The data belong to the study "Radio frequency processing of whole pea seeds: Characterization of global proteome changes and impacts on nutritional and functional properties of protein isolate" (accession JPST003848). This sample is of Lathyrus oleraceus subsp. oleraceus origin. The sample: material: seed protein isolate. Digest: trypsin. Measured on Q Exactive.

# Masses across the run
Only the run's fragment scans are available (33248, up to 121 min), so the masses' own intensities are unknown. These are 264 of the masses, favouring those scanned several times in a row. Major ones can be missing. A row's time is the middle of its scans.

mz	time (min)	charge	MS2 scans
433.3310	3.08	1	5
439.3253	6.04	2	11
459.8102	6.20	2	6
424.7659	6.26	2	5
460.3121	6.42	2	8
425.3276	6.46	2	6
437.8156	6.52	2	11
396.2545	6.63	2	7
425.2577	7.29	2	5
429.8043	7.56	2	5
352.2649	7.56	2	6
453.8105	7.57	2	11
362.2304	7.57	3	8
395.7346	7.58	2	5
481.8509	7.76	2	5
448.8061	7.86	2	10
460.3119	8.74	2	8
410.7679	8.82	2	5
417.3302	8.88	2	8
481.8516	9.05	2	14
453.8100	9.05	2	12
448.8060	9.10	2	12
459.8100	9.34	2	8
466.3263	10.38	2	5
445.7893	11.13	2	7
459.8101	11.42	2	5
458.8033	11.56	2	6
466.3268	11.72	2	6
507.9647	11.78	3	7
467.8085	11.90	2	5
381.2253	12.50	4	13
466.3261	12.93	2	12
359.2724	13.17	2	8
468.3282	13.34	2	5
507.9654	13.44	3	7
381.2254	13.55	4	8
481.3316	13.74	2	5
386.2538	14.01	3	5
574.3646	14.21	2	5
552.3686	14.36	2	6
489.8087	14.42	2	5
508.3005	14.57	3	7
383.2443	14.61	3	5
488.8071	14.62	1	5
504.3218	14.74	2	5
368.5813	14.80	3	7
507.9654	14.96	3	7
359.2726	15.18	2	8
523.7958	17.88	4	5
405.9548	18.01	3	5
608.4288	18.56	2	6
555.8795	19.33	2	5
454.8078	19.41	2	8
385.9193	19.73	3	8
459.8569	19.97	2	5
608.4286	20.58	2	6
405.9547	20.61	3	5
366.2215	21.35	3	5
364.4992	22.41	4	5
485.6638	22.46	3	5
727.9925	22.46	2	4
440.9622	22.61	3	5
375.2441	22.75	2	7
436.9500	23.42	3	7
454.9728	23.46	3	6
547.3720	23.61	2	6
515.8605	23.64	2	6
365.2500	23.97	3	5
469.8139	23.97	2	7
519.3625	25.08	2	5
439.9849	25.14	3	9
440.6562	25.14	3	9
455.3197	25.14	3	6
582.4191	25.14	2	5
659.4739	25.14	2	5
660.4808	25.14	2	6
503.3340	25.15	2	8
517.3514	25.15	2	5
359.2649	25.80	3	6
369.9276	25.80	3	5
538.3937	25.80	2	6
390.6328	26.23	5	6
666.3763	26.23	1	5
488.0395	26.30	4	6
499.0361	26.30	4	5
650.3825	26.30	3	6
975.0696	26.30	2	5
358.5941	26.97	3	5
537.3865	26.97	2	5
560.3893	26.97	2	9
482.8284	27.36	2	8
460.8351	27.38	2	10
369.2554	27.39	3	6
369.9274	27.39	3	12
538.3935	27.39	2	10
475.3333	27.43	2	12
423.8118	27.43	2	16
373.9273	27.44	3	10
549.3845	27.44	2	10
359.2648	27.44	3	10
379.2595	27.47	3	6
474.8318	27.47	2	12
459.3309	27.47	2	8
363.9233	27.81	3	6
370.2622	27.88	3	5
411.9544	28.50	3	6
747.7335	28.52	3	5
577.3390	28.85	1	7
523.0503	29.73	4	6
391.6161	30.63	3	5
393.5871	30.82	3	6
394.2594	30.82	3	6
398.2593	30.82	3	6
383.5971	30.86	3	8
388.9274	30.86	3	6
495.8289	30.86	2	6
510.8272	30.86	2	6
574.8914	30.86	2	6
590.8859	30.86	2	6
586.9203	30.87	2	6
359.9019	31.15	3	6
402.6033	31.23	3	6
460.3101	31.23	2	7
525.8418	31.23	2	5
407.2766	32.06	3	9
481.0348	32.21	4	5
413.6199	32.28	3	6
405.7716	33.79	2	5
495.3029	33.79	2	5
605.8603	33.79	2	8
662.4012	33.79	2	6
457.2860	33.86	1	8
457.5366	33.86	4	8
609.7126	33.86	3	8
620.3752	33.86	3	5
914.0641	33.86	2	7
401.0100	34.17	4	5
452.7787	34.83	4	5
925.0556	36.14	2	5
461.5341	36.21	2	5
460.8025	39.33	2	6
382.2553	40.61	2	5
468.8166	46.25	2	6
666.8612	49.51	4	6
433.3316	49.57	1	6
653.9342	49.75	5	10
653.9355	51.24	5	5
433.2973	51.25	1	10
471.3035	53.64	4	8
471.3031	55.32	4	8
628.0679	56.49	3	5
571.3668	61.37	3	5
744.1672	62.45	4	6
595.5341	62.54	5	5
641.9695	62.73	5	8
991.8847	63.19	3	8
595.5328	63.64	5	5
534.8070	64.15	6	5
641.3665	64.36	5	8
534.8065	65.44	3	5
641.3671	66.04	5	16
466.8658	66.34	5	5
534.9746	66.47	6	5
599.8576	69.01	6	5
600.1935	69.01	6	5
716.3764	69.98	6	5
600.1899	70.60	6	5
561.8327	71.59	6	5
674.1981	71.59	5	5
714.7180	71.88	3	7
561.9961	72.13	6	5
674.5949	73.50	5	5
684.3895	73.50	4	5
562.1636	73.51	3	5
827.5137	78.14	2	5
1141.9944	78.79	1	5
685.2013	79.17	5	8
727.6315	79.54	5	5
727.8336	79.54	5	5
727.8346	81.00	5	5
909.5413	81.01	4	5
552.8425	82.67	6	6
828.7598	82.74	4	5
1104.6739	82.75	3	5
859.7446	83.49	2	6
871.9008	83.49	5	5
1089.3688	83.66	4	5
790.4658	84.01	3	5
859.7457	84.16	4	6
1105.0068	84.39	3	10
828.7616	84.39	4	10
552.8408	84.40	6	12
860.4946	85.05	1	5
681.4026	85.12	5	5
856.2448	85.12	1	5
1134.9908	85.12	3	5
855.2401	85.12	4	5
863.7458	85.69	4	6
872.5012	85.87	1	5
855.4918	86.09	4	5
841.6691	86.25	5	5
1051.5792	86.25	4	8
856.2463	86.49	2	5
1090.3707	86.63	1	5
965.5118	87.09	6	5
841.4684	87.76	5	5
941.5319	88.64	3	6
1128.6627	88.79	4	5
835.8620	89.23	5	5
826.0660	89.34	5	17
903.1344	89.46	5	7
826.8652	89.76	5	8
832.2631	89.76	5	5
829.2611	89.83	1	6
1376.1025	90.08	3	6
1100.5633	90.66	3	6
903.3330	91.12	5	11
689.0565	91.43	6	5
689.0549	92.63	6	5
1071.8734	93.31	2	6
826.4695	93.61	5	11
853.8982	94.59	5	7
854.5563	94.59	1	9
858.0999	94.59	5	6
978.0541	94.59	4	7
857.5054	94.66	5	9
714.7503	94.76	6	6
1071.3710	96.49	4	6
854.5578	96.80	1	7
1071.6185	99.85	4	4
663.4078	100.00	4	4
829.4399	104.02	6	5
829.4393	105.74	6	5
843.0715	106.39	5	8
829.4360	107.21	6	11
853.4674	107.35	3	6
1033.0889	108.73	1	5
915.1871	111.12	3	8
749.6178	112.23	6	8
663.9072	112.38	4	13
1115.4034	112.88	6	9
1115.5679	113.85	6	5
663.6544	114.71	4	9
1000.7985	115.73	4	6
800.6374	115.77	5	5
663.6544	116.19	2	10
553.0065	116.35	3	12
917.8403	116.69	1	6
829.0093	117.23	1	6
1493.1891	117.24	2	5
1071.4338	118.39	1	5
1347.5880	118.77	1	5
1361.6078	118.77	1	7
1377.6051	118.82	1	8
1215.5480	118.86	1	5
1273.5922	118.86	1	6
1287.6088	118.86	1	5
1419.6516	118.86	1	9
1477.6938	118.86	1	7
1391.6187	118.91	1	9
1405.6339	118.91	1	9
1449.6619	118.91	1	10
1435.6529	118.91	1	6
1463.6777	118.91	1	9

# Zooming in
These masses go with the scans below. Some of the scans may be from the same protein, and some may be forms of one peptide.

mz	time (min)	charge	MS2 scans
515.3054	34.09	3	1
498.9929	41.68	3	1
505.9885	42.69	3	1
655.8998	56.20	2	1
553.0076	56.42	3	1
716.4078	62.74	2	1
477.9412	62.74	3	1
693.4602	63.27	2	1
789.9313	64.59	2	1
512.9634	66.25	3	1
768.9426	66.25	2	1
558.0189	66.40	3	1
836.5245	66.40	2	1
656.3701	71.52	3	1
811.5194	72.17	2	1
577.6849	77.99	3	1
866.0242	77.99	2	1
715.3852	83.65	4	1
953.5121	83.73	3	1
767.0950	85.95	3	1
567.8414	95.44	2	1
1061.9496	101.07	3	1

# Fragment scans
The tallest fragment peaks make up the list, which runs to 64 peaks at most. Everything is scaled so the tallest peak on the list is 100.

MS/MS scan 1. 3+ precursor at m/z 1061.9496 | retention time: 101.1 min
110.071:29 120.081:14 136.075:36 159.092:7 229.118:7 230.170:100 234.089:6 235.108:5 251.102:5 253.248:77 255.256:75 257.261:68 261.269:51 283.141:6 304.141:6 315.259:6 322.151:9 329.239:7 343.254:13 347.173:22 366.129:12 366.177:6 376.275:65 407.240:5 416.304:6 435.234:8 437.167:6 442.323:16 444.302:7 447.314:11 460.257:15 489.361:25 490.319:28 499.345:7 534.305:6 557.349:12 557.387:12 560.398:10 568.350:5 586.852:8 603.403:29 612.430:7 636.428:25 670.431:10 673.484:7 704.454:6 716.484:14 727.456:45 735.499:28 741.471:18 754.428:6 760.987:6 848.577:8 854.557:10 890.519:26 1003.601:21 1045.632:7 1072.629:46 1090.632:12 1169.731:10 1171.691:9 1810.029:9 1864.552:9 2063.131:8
Call: (tmt)-LVGIDYLSVASYDYLIPSHLVFLK(tmt) - 99%
From: Cyclase-like protein 2 (KIW84_065898, A0A9D4WFZ1)
Fragment ions: cleaved tag 230.170, y1 376.275, b8-18 1072.629, b5 727.456, immonium Y 136.075, immonium H 110.071, y4 735.499, b6 890.519, y3 636.428, y2 489.361, b7 1003.601, b2 442.323, immonium F 120.081, b1 343.254, b8 1090.632, int. SYD 366.129, y8 1169.731, int. PSH 322.151, b9-18 1171.691, y5 848.577, int. IPSH 435.234, b4 612.430, b3 499.345, int. PSH-18 304.141, a1 315.259, int. PSHLV 534.305, int. ASYD 437.167

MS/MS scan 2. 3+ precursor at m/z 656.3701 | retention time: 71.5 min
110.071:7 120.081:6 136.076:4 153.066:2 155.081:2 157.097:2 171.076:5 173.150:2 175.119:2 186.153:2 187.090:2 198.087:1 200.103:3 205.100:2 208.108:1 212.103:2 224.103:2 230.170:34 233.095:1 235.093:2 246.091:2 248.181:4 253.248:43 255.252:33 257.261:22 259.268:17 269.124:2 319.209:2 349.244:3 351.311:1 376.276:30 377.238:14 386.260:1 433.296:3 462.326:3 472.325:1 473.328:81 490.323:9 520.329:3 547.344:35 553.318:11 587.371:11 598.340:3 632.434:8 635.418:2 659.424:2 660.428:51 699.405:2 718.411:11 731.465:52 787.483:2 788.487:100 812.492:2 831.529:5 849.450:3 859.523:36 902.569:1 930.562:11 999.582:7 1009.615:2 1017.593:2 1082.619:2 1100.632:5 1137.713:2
Call: (tmt)-FIGIAGAASTMMNPK(tmt) - 99%
From: Ig-like domain-containing protein (KIW84_077127, A0A9D4VYB9)
Fragment ions: b6 788.487, y2 473.328, b5 731.465, b4 660.428, b7 859.523, b3 547.344, cleaved tag 230.170, y1 376.276, b1 377.238, y3 587.371, y4 718.411, b8 930.562, b2 490.323, a4 632.434, b9-18 999.582, immonium F 120.081, b10-18 1100.632, a7 831.529, a1 349.244, y5 849.450, int. AGA 200.103, a2 462.326, b9 1017.593, int. MN 246.091, int. NP 212.103, int. TM-28 205.100, int. TM 233.095, a8 902.569

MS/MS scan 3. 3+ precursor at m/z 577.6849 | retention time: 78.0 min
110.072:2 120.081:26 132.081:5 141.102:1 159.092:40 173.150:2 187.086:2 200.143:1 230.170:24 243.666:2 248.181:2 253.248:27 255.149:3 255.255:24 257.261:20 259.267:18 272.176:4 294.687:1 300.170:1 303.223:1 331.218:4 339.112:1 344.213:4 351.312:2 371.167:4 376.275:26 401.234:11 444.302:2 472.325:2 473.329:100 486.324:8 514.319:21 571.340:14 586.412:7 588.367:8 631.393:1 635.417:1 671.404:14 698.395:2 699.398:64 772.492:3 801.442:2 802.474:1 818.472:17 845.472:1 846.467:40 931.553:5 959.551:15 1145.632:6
Call: (tmt)-NGIGQFLWLPK(tmt) - 99%
From: Cyclase-like protein 2 (KIW84_065898, A0A9D4WFZ1)
Fragment ions: y2 473.329, b5 699.398, immonium W 159.092, b6 846.467, y1 376.275, immonium F 120.081, cleaved tag 230.170, b3 514.319, a6 818.472, b7 959.551, b4 571.340, a5 671.404, b2 401.234, a3 486.324, y3 586.412, b8 1145.632, a7 931.553, b1 344.213, int. LW-28 272.176, y4 772.492, int. LW 300.170

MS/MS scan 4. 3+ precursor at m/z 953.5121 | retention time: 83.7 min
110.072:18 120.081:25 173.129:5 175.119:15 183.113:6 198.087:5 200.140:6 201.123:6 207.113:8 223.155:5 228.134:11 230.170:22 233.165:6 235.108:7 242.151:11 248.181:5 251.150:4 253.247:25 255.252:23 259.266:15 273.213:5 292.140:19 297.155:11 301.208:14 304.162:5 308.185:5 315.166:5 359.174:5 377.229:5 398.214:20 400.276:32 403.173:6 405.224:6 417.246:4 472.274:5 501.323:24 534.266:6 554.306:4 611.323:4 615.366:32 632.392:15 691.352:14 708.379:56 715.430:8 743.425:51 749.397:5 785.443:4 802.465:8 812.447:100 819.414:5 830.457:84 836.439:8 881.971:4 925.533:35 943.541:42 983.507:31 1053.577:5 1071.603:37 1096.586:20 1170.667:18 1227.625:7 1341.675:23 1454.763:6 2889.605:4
Call: (tmt)-AVTNQSLQVSFLNMLFQPGHIER - 99%
From: tripeptidyl-peptidase II (KIW84_012936, A0A9D5BIU3)
Fragment ions: b6-18 812.447, b6 830.457, y6 708.379, b5 743.425, b7 943.541, b8 1071.603, b7-18 925.533, b2 400.276, b4 615.366, y8 983.507, immonium F 120.081, b3 501.323, y11 1341.675, cleaved tag 230.170, y9 1096.586, int. PGH 292.140, immonium H 110.072, b9 1170.667, y1 175.119, b1 301.208, y6-17 691.352, int. QV 228.134, int. LQ 242.151, int. VTN-18 297.155, y7 836.439, int. SF-28 207.113, a6 802.465, a5 715.430, int. SF 235.108, y10 1227.625, int. PGHI 405.224, int. PGHIE 534.266, int. VT-18 183.113, int. QV-28 200.140, int. VT 201.123, y12 1454.763, int. HI-28 223.155, int. VTN 315.166, int. VT-28 173.129, int. LNM 359.174, y7-17 819.414, y2 304.162, a1 273.213, y5 611.323, y3 417.246, y4 554.306, int. HI 251.150

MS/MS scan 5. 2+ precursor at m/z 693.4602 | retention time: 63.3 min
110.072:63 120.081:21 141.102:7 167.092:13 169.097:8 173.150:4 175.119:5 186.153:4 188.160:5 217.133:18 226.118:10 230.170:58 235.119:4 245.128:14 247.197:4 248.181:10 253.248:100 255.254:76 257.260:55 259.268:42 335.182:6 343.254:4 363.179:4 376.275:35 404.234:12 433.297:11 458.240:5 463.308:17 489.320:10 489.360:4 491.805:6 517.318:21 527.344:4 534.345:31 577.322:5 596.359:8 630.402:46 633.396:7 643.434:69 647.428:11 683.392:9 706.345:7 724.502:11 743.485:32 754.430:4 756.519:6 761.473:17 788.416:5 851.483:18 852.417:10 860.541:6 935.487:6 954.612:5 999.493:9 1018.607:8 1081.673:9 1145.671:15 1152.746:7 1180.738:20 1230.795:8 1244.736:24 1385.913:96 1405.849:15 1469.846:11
Call: (tmt)-SSILIPGIK(tmt) - 99%
From: tripeptidyl-peptidase II (KIW84_012936, A0A9D5BIU3)
Fragment ions: p 1385.913, y4 643.434, cleaved tag 230.170, b4 630.402, y1 376.275, b5 743.485, b3 517.318, b2 404.234, a3 489.320, y5 756.519, y2 489.360

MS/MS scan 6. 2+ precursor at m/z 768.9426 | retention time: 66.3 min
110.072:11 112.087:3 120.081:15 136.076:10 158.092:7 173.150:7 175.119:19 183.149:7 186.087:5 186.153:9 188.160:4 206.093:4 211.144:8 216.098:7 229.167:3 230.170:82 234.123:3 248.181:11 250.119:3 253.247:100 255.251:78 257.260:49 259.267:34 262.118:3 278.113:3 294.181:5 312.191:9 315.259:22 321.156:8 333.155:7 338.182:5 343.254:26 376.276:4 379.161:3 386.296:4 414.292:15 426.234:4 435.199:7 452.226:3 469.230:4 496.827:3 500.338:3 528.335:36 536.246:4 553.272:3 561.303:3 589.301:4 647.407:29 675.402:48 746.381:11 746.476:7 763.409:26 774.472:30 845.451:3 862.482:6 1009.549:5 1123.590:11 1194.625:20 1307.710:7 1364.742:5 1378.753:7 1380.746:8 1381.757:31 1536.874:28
Call: (tmt)-LANFVPLTNYR - 99%
From: tripeptidyl-peptidase II (KIW84_012936, A0A9D5BIU3)
Fragment ions: cleaved tag 230.170, b4 675.402, b3 528.335, b5 774.472, a4 647.407, p 1536.874, y6 763.409, b1 343.254, a1 315.259, y10 1194.625, y1 175.119, b2 414.292, immonium F 120.081, y6-17 746.381, y9 1123.590, immonium Y 136.076, int. PLT 312.191, y2-17 321.156, int. ANF 333.155, y3-17 435.199, a5 746.476, y1-17 158.092, y7 862.482, y2 338.182, y8 1009.549, int. PLT-18 294.181, y10-17^2 589.301, a2 386.296, int. PLTN 426.234, y4-17 536.246, a3 500.338, int. TNY 379.161, y7-17 845.451, y4 553.272, y3 452.226, immonium R-17 112.087

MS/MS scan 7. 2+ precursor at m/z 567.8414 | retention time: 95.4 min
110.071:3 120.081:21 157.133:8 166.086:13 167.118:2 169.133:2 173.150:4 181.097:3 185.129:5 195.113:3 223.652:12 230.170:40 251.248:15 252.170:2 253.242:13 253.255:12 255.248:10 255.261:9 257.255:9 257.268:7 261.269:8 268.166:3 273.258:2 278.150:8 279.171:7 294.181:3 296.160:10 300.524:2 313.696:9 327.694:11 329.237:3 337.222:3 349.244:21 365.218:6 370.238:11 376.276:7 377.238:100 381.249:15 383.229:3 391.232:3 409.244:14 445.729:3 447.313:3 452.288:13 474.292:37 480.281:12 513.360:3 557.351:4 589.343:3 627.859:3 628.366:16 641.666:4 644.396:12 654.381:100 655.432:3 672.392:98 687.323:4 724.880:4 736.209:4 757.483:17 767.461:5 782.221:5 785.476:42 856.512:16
Call: (tmt)-FPPTLALF - 98%
From: tripeptidyl-peptidase II (KIW84_012936, A0A9D5BIU3)
Fragment ions: b4-18 654.381, b1 377.238, b4 672.392, b5 785.476, cleaved tag 230.170, b2 474.292, immonium F 120.081, a1 349.244, a5 757.483, b6 856.512, int. PPTL 409.244, y1 166.086, a4 644.396, int. PPTLA 480.281, int. PPT 296.160, int. LA-28 157.133, int. PPT-18 278.150, y2 279.171, b5-18 767.461, int. LA 185.129, int. PTLA 383.229, int. PP 195.113, int. PP-28 167.118

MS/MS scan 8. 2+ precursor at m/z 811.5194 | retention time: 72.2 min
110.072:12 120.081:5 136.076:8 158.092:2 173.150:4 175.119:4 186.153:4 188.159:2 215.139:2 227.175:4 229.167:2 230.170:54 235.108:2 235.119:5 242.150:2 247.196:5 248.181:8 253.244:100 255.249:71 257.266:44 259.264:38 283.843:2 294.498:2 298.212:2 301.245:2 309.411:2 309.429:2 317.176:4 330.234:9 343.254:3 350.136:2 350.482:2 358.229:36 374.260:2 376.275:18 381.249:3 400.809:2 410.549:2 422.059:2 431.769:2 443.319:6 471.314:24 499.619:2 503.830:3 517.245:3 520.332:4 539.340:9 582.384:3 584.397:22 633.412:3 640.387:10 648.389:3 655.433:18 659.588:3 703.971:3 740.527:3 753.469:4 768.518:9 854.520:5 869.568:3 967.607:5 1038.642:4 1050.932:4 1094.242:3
Call: (tmt)-QILALTLTYK(tmt) - 99%
From: tripeptidyl-peptidase II (KIW84_012936, A0A9D5BIU3)
Fragment ions: cleaved tag 230.170, b1 358.229, b2 471.314, b3 584.397, b4 655.433, y1 376.275, y3 640.387, a1 330.234, b5 768.518, y2 539.340, immonium Y 136.076, a2 443.319, y5 854.520, y6 967.607, y7 1038.642, y4 753.469, a5 740.527, b6 869.568, int. ILA 298.212

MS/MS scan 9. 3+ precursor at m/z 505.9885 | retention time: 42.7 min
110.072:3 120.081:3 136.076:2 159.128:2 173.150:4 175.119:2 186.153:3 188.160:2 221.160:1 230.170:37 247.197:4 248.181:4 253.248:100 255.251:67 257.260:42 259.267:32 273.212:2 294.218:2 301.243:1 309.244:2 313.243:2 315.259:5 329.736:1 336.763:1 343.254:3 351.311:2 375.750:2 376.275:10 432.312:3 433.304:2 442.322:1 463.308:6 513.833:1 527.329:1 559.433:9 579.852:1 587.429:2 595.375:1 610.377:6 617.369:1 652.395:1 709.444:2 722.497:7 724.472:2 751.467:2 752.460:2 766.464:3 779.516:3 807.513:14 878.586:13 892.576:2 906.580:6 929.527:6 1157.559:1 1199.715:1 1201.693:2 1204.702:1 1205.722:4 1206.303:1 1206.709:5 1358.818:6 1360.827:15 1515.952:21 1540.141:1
Call: (tmt)-K(tmt)YGVFSK(tmt) - 99%
From: tripeptidyl-peptidase II (KIW84_012936, A0A9D5BIU3)
Fragment ions: cleaved tag 230.170, p 1515.952, b3 807.513, a4 878.586, y1 376.275, a1 559.433, a2 722.497, y3 610.377, y2 463.308, y6 929.527, b4 906.580, y5 766.464, a3 779.516, immonium F 120.081, b1^2 294.218, b1 587.429, b2^2 375.750, immonium Y 136.076, y4 709.444, b5^2 527.329

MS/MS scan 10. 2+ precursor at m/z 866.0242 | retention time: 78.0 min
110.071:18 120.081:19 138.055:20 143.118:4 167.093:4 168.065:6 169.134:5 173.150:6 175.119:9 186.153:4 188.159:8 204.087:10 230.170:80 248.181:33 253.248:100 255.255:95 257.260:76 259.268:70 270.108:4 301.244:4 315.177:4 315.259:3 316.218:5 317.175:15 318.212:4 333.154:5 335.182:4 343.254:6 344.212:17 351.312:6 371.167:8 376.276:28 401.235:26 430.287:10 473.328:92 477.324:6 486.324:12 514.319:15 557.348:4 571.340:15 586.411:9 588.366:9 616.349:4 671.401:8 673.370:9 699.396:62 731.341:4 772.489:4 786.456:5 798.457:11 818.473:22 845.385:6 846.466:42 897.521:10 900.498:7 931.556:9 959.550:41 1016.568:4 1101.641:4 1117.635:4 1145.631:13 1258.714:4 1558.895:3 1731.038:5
The same neutral mass as scan 3, at another charge and at about the same time. Recurring here: that scan's b5, b6, b7, b8, y1, y2, y3 and y4.
Call: (tmt)-NGIGQFLWLPK(tmt) - 99%
From: Cyclase-like protein 2 (KIW84_065898, A0A9D4WFZ1)
Fragment ions: y2 473.328, cleaved tag 230.170, b5 699.396, b6 846.466, b7 959.550, y1 376.276, b2 401.235, a6 818.473, immonium F 120.081, b1 344.212, b3 514.319, b4 571.340, b8 1145.631, a3 486.324, y3 586.411, a7 931.556, a5 671.401, p 1731.038, int. GQF 333.154, a1 316.218, b9 1258.714, a8 1117.635, y4 772.489

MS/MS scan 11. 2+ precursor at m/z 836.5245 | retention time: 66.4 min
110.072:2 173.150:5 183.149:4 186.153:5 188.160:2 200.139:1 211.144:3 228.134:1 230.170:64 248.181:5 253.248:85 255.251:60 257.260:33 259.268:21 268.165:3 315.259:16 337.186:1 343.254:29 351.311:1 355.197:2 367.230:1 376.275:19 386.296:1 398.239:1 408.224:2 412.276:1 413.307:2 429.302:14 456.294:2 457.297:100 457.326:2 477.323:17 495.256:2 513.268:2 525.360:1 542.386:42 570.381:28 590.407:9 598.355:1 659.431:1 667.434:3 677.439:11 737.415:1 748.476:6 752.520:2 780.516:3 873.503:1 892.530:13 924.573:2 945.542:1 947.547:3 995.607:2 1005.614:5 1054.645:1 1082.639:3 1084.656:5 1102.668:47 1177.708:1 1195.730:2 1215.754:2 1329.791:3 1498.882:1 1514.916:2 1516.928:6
Call: (tmt)-LNIPLGSASLTK(tmt) - 99%
From: Oxalate--CoA ligase (KIW84_012863, A0A9D5GWX9)
Fragment ions: b2 457.297, cleaved tag 230.170, y9 1102.668, a3 542.386, b1 343.254, b3 570.381, y1 376.275, y2 477.323, a1 315.259, a2 429.302, y7 892.530, y4 677.439, y3 590.407, y5 748.476, y8 1005.614, y9-18 1084.656, int. IP-28 183.149, b5 780.516, b9 1082.639, b4 667.434, y11 1329.791, int. PLG 268.165, int. IP 211.144, int. PLGS 355.197, b10 1195.730, b7 924.573, a5 752.520, int. PLGSAS 513.268, y10 1215.754, b8 995.607, int. NI 228.134, int. NI-28 200.139, a9 1054.645, y4-18 659.431, b10-18 1177.708

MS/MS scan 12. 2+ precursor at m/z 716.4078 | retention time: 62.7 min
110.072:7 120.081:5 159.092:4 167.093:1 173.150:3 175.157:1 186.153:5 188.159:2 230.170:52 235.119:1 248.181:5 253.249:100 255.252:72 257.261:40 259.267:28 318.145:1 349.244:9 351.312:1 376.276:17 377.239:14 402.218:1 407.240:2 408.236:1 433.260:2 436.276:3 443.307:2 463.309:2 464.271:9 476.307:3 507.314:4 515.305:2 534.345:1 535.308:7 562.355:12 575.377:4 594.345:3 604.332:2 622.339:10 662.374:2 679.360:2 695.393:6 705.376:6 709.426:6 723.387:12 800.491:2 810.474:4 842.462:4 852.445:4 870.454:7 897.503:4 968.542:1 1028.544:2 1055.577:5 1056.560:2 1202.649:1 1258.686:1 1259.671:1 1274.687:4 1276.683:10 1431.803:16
Call: (tmt)-FSASTFWK(tmt) - 99%
From: Oxalate--CoA ligase (KIW84_012863, A0A9D5GWX9)
Fragment ions: cleaved tag 230.170, y1 376.276, p 1431.803, b1 377.239, b5 723.387, y2 562.355, b4 622.339, b2 464.271, a1 349.244, b6 870.454, b3 535.308, y3 709.426, a5 695.393, b5-18 705.376, immonium F 120.081, y7 1055.577, a6 842.462, a3 507.314, b6-18 852.445, y5 897.503, y4 810.474, immonium W 159.092, a2 436.276, a4 594.345, b4-18 604.332, y6 968.542

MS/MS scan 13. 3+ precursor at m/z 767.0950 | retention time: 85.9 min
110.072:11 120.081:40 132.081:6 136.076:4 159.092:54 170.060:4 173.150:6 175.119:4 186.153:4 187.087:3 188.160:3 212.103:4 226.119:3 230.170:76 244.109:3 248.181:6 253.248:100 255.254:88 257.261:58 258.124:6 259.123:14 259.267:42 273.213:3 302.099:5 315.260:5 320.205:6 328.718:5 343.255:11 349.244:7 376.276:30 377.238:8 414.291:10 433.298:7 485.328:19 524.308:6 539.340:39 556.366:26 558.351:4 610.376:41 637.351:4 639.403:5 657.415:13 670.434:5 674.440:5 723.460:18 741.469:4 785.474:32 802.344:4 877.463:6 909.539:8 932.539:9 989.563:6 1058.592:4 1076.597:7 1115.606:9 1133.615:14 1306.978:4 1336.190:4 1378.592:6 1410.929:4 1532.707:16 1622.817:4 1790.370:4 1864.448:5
Call: (tmt)-LAAATQFGSGWAWLAYK(tmt) - 99%
From: superoxide dismutase (KIW84_061360, A0A9D5A6Q2)
Fragment ions: cleaved tag 230.170, immonium W 159.092, y3 610.376, immonium F 120.081, y2 539.340, b6 785.474, y1 376.276, b4 556.366, b3 485.328, y4 723.460, b10 1133.615, b5 657.415, b1 343.255, b2 414.291, b7 932.539, b10-18 1115.606, y5 909.539, b9 1076.597, int. WA 258.124, b8 989.563, b5-18 639.403, a1 315.260, immonium Y 136.076, b9-18 1058.592, int. GW 244.109

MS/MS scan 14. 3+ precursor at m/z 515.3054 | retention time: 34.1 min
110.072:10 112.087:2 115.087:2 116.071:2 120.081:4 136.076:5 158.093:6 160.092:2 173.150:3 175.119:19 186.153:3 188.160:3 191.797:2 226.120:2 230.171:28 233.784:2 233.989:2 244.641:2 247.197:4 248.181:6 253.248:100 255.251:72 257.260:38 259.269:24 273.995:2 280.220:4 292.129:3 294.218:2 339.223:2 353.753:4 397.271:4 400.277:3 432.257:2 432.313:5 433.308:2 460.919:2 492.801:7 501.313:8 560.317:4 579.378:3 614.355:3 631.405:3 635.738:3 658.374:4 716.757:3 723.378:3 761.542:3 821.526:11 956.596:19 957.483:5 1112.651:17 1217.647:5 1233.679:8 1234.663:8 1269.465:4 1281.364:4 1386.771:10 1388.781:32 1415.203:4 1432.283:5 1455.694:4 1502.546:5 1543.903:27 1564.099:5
Call: (tmt)-K(tmt)FSYQTGVR - 90%
From: RNA helicase (KIW84_052997, A0A9D4WP50)
Fragment ions: cleaved tag 230.171, p 1543.903, y1 175.119, b5 1112.651, b3 821.526, b4^2 492.801, y1-17 158.093, immonium Y 136.076, y8 957.483, immonium F 120.081, y5 560.317, y6 723.378, y4 432.257, immonium R-17 112.087, b1^2 294.218

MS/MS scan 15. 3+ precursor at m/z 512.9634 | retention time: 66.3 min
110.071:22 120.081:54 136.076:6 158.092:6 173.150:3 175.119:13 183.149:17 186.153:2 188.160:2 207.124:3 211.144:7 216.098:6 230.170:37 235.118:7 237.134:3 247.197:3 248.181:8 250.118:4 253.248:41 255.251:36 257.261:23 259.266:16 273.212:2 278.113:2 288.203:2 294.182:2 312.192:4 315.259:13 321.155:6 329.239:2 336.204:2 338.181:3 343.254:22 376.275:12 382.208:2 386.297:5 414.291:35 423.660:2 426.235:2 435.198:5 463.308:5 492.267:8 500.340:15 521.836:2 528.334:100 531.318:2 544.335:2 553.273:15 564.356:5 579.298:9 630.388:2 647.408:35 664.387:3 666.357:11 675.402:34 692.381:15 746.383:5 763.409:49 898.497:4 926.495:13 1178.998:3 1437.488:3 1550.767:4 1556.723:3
The same neutral mass as scan 6, in a different charge state and at about the same time. Shared peaks include that scan's b1, b2, b3, b4, y1, y2, y4 and y6.
Call: (tmt)-LANFVPLTNYR - 99%
From: tripeptidyl-peptidase II (KIW84_012936, A0A9D5BIU3)
Fragment ions: b3 528.334, immonium F 120.081, y6 763.409, cleaved tag 230.170, a4 647.408, b2 414.291, b4 675.402, b1 343.254, int. PL-28 183.149, a3 500.340, y4 553.273, y1 175.119, a1 315.259, y5 666.357, int. PL 211.144, immonium Y 136.076, y1-17 158.092, int. TN 216.098, y2-17 321.155, y6-17 746.383, a2 386.297, y3-17 435.198, int. NY-28 250.118, int. PLT 312.192, y2 338.181, int. NY 278.113, y6^2 382.208, int. PLTN 426.235, int. PLT-18 294.182

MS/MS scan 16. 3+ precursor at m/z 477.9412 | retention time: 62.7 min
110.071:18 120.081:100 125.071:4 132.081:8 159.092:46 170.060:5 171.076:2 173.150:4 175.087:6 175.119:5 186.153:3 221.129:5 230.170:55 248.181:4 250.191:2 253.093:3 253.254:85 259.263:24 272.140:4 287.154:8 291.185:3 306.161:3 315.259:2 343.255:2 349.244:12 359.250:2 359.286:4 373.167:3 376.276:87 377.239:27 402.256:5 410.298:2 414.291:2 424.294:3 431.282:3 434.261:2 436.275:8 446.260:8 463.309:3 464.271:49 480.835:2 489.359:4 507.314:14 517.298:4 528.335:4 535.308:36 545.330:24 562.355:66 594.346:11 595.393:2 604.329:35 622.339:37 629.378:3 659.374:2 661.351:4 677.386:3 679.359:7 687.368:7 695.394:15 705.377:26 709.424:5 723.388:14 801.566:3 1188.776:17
Same neutral mass as scan 12, at another charge and at about the same time. Shared peaks include scan 12's b1, b2, b3, b4, b5, y1, y2 and y3.
Call: (tmt)-FSASTFWK(tmt) - 99%
From: Oxalate--CoA ligase (KIW84_012863, A0A9D5GWX9)
Fragment ions: immonium F 120.081, y1 376.276, y2 562.355, cleaved tag 230.170, b2 464.271, immonium W 159.092, b4 622.339, b3 535.308, b4-18 604.329, b1 377.239, b5-18 705.377, y2-17 545.330, a5 695.394, a3 507.314, b5 723.388, a1 349.244, a4 594.346, b2-18 446.260, a2 436.275, y3 709.424, b3-18 517.298, y1-17 359.250

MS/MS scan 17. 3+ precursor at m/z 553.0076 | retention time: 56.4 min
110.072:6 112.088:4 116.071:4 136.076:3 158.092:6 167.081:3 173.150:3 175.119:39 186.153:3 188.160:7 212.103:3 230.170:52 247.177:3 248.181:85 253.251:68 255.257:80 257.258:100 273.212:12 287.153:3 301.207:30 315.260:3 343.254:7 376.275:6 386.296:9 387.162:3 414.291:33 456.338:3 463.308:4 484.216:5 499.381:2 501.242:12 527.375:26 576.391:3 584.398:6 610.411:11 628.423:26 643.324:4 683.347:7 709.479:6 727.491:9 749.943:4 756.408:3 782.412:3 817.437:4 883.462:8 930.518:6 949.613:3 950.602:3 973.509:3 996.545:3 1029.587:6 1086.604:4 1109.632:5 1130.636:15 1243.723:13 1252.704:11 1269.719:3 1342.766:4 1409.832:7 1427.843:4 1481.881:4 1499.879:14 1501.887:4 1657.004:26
Call: (tmt)-LALTVLIGSAAVGSR - 75%
From: 23 kDa subunit of oxygen evolving system of photosystem II (KIW84_020509, A0A9D4Y7B5), if the peptide is right
Fragment ions: cleaved tag 230.170, y1 175.119, b2 414.291, b4 628.423, b3 527.375, b4-18 610.411, a2 386.296, b5 727.491, b1 343.254, y1-17 158.092, b5-18 709.479, immonium R-17 112.088, a1 315.260, a3 499.381

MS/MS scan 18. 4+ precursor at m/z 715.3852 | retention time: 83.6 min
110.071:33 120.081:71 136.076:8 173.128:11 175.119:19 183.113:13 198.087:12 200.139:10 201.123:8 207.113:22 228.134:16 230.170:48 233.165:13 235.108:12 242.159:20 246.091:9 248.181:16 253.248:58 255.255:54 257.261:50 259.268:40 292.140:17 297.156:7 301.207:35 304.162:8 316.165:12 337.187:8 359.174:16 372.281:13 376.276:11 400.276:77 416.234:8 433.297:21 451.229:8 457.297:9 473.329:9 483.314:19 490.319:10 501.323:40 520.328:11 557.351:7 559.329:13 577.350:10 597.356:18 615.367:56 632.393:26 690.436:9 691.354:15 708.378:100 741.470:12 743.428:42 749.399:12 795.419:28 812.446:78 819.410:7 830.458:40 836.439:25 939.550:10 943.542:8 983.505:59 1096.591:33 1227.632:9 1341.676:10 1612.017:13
The same neutral mass as scan 4, in a different charge state and at about the same time. The peaks in common include that scan's y1, y2, y6, y7, y8, y9, y10 and y11.
Call: (tmt)-AVTNQSLQVSFLNMLFQPGHIER - 99%
From: tripeptidyl-peptidase II (KIW84_012936, A0A9D5BIU3)
Fragment ions: y6 708.378, b6-18 812.446, b2 400.276, immonium F 120.081, y8 983.505, b4 615.367, cleaved tag 230.170, b5 743.428, b6 830.458, b3 501.323, b1 301.207, y9 1096.591, immonium H 110.071, y7 836.439, int. SF-28 207.113, y1 175.119, b3-18 483.314, b4-18 597.356, int. PGH 292.140, int. LNM 359.174, int. QV 228.134, y6-17 691.354, a2 372.281, int. VT-18 183.113, int. SF 235.108, int. VT-28 173.128, y11 1341.676, int. QV-28 200.139, int. NM 246.091, a3 473.329, y10 1227.632, y2 304.162, b7 943.542, int. VT 201.123, y7-17 819.410

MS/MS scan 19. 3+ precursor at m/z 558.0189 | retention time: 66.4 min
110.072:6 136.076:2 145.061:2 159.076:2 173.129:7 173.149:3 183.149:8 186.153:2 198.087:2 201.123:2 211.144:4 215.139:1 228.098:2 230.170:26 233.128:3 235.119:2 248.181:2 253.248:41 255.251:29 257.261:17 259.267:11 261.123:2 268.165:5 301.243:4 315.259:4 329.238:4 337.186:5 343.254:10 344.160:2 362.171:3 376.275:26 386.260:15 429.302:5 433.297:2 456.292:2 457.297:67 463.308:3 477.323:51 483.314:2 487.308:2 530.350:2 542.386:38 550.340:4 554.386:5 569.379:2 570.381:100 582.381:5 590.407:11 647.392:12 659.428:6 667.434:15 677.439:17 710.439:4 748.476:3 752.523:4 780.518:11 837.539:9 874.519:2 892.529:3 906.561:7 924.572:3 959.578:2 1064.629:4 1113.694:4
Same neutral mass as scan 11, at another charge and at about the same time. Recurring here: scan 11's b5, b7, y1, y2, y3, y4, y5 and y7.
Call: (tmt)-LNIPLGSASLTK(tmt) - 99%
From: Oxalate--CoA ligase (KIW84_012863, A0A9D5GWX9)
Fragment ions: b3 570.381, b2 457.297, y2 477.323, a3 542.386, cleaved tag 230.170, y1 376.275, y4 677.439, b4 667.434, b5 780.518, y3 590.407, b1 343.254, b6 837.539, int. IP-28 183.149, b7-18 906.561, int. SL-28 173.129, y4-18 659.428, int. PLG 268.165, a2 429.302, a5 752.523, int. IP 211.144, a1 315.259, b9-18 1064.629, b7 924.572, y7 892.529, y5 748.476, y7-18 874.519, int. SA 159.076, int. SL 201.123, int. GS 145.061, int. LT 215.139

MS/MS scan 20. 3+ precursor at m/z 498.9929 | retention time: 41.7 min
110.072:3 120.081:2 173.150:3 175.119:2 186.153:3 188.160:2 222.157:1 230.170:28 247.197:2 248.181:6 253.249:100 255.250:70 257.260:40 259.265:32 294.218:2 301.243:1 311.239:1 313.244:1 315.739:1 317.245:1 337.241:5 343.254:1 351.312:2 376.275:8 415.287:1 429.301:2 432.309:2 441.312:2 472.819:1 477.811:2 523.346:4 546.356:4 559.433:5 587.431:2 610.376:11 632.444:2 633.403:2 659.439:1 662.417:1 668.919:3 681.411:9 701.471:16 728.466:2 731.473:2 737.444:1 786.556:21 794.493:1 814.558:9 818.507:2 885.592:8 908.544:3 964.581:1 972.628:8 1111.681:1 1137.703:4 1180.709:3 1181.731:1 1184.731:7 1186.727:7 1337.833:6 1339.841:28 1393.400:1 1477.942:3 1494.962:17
Call: (tmt)-K(tmt)NLASFK(tmt) - 99%
From: Oxalate--CoA ligase (KIW84_012863, A0A9D5GWX9)
Fragment ions: cleaved tag 230.170, a3 786.556, p 1494.962, b2 701.471, y3 610.376, y4 681.411, b3 814.558, y1 376.275, b4 885.592, b5 972.628, a1 559.433, y2 523.346, y6 908.544, immonium F 120.081, b5-18^2 477.811, b1 587.431, b1^2 294.218, y5 794.493

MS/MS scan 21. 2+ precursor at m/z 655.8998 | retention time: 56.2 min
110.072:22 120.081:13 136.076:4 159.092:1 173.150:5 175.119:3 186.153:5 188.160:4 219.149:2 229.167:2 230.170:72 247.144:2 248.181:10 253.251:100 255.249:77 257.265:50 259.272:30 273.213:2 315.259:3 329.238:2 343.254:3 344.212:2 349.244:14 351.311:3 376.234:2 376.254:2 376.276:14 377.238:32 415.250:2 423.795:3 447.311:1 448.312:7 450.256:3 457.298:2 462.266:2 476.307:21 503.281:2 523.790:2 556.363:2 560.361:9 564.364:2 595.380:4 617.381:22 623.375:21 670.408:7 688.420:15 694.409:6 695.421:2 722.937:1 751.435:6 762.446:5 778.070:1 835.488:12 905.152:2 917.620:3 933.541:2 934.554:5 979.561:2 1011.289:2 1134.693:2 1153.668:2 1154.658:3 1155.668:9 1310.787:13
Call: (tmt)-FVFAGPSK(tmt) - 99%
From: Patellin-3 (KIW84_074704, A0A9D5A0W7)
Fragment ions: cleaved tag 230.170, b1 377.238, y4 617.381, b3 623.375, b2 476.307, y5 688.420, y1 376.276, a1 349.244, immonium F 120.081, p 1310.787, y6 835.488, y3 560.361, a2 448.312, y5-18 670.408, b4 694.409, b5 751.435, y7 934.554, a3 595.380

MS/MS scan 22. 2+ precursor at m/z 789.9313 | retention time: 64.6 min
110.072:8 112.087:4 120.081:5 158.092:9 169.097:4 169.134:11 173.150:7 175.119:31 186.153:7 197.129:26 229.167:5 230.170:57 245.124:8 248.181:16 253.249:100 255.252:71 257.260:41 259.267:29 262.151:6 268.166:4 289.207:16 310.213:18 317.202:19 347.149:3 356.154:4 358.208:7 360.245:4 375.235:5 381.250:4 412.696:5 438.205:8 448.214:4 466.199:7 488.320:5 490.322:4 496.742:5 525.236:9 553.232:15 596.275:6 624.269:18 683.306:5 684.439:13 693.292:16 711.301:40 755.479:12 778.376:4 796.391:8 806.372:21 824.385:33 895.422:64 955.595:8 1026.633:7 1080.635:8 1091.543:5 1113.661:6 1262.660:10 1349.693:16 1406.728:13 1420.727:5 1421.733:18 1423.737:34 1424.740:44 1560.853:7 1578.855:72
Call: [+229.1629]-SC[+45.9877]SASLAPVILSR - 90%
From: Oxalate--CoA ligase (KIW84_012863, A0A9D5GWX9)
Fragment ions: p 1578.855, b7 895.422, cleaved tag 230.170, b5 711.301, b6 824.385, y1 175.119, b6-18 806.372, b1 317.202, int. PVI 310.213, b4 624.269, b5-18 693.292, a1 289.207, b3 553.232, y6 684.439, y7 755.479, y12 1262.660, a3 525.236, y1-17 158.092, y2-17 245.124, y9 955.595, a2 438.205, a6 796.391, b2 466.199, y10 1026.633, y3-17 358.208, y2 262.151, y11 1113.661, a4 596.275, y3 375.235, a5 683.306, b9 1091.543, y4 488.320, immonium R-17 112.087, int. APV 268.166, int. LAPV 381.250

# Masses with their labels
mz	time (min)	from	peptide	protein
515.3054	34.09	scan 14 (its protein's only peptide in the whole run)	(tmt)-K(tmt)FSYQTGVR	RNA helicase (A0A9D4WP50) (rests on one peptide)
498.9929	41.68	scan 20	(tmt)-K(tmt)NLASFK(tmt)	Oxalate--CoA ligase (A0A9D5GWX9)
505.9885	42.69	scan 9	(tmt)-K(tmt)YGVFSK(tmt)	tripeptidyl-peptidase II (A0A9D5BIU3)
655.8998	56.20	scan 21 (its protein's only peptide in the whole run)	(tmt)-FVFAGPSK(tmt)	Patellin-3 (A0A9D5A0W7) (rests on one peptide)
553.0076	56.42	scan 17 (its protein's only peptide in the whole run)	(tmt)-LALTVLIGSAAVGSR (uncertain)	23 kDa subunit of oxygen evolving system of photosystem II (A0A9D4Y7B5), if the peptide is right (rests on one peptide)
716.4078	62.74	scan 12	(tmt)-FSASTFWK(tmt)	Oxalate--CoA ligase (A0A9D5GWX9)
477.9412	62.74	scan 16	(tmt)-FSASTFWK(tmt)	Oxalate--CoA ligase (A0A9D5GWX9)
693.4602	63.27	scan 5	(tmt)-SSILIPGIK(tmt)	tripeptidyl-peptidase II (A0A9D5BIU3)
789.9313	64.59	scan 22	[+229.1629]-SC[+45.9877]SASLAPVILSR	Oxalate--CoA ligase (A0A9D5GWX9)
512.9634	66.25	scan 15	(tmt)-LANFVPLTNYR	tripeptidyl-peptidase II (A0A9D5BIU3)
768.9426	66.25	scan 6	(tmt)-LANFVPLTNYR	tripeptidyl-peptidase II (A0A9D5BIU3)
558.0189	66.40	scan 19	(tmt)-LNIPLGSASLTK(tmt)	Oxalate--CoA ligase (A0A9D5GWX9)
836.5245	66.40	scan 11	(tmt)-LNIPLGSASLTK(tmt)	Oxalate--CoA ligase (A0A9D5GWX9)
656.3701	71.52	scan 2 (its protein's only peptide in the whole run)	(tmt)-FIGIAGAASTMMNPK(tmt)	Ig-like domain-containing protein (A0A9D4VYB9) (rests on one peptide)
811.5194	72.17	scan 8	(tmt)-QILALTLTYK(tmt)	tripeptidyl-peptidase II (A0A9D5BIU3)
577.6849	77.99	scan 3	(tmt)-NGIGQFLWLPK(tmt)	Cyclase-like protein 2 (A0A9D4WFZ1)
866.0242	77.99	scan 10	(tmt)-NGIGQFLWLPK(tmt)	Cyclase-like protein 2 (A0A9D4WFZ1)
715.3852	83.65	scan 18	(tmt)-AVTNQSLQVSFLNMLFQPGHIER	tripeptidyl-peptidase II (A0A9D5BIU3)
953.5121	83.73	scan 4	(tmt)-AVTNQSLQVSFLNMLFQPGHIER	tripeptidyl-peptidase II (A0A9D5BIU3)
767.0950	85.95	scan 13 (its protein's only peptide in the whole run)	(tmt)-LAAATQFGSGWAWLAYK(tmt)	superoxide dismutase (A0A9D5A6Q2) (rests on one peptide)
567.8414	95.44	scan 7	(tmt)-FPPTLALF	tripeptidyl-peptidase II (A0A9D5BIU3)
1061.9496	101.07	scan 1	(tmt)-LVGIDYLSVASYDYLIPSHLVFLK(tmt)	Cyclase-like protein 2 (A0A9D4WFZ1)

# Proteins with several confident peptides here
- Scans 1, 3 and 10: 2 peptides of Cyclase-like protein 2 (KIW84_065898, A0A9D4WFZ1). These scans cover residues 56-66 and 186-209 of its 219 residues.
- Scans 4, 5, 6, 7, 8, 9, 15 and 18: 6 peptides of tripeptidyl-peptidase II (KIW84_012936, A0A9D5BIU3). These scans cover residues 273-283, 287-293, 704-726, 886-895, 1006-1014 and 1331-1338 of its 1338 residues.
- Scans 11, 12, 16, 19, 20 and 22: 4 peptides of Oxalate--CoA ligase (KIW84_012863, A0A9D5GWX9). These scans cover residues 124-135, 247-254, 294-306 and 483-489 of its 521 residues.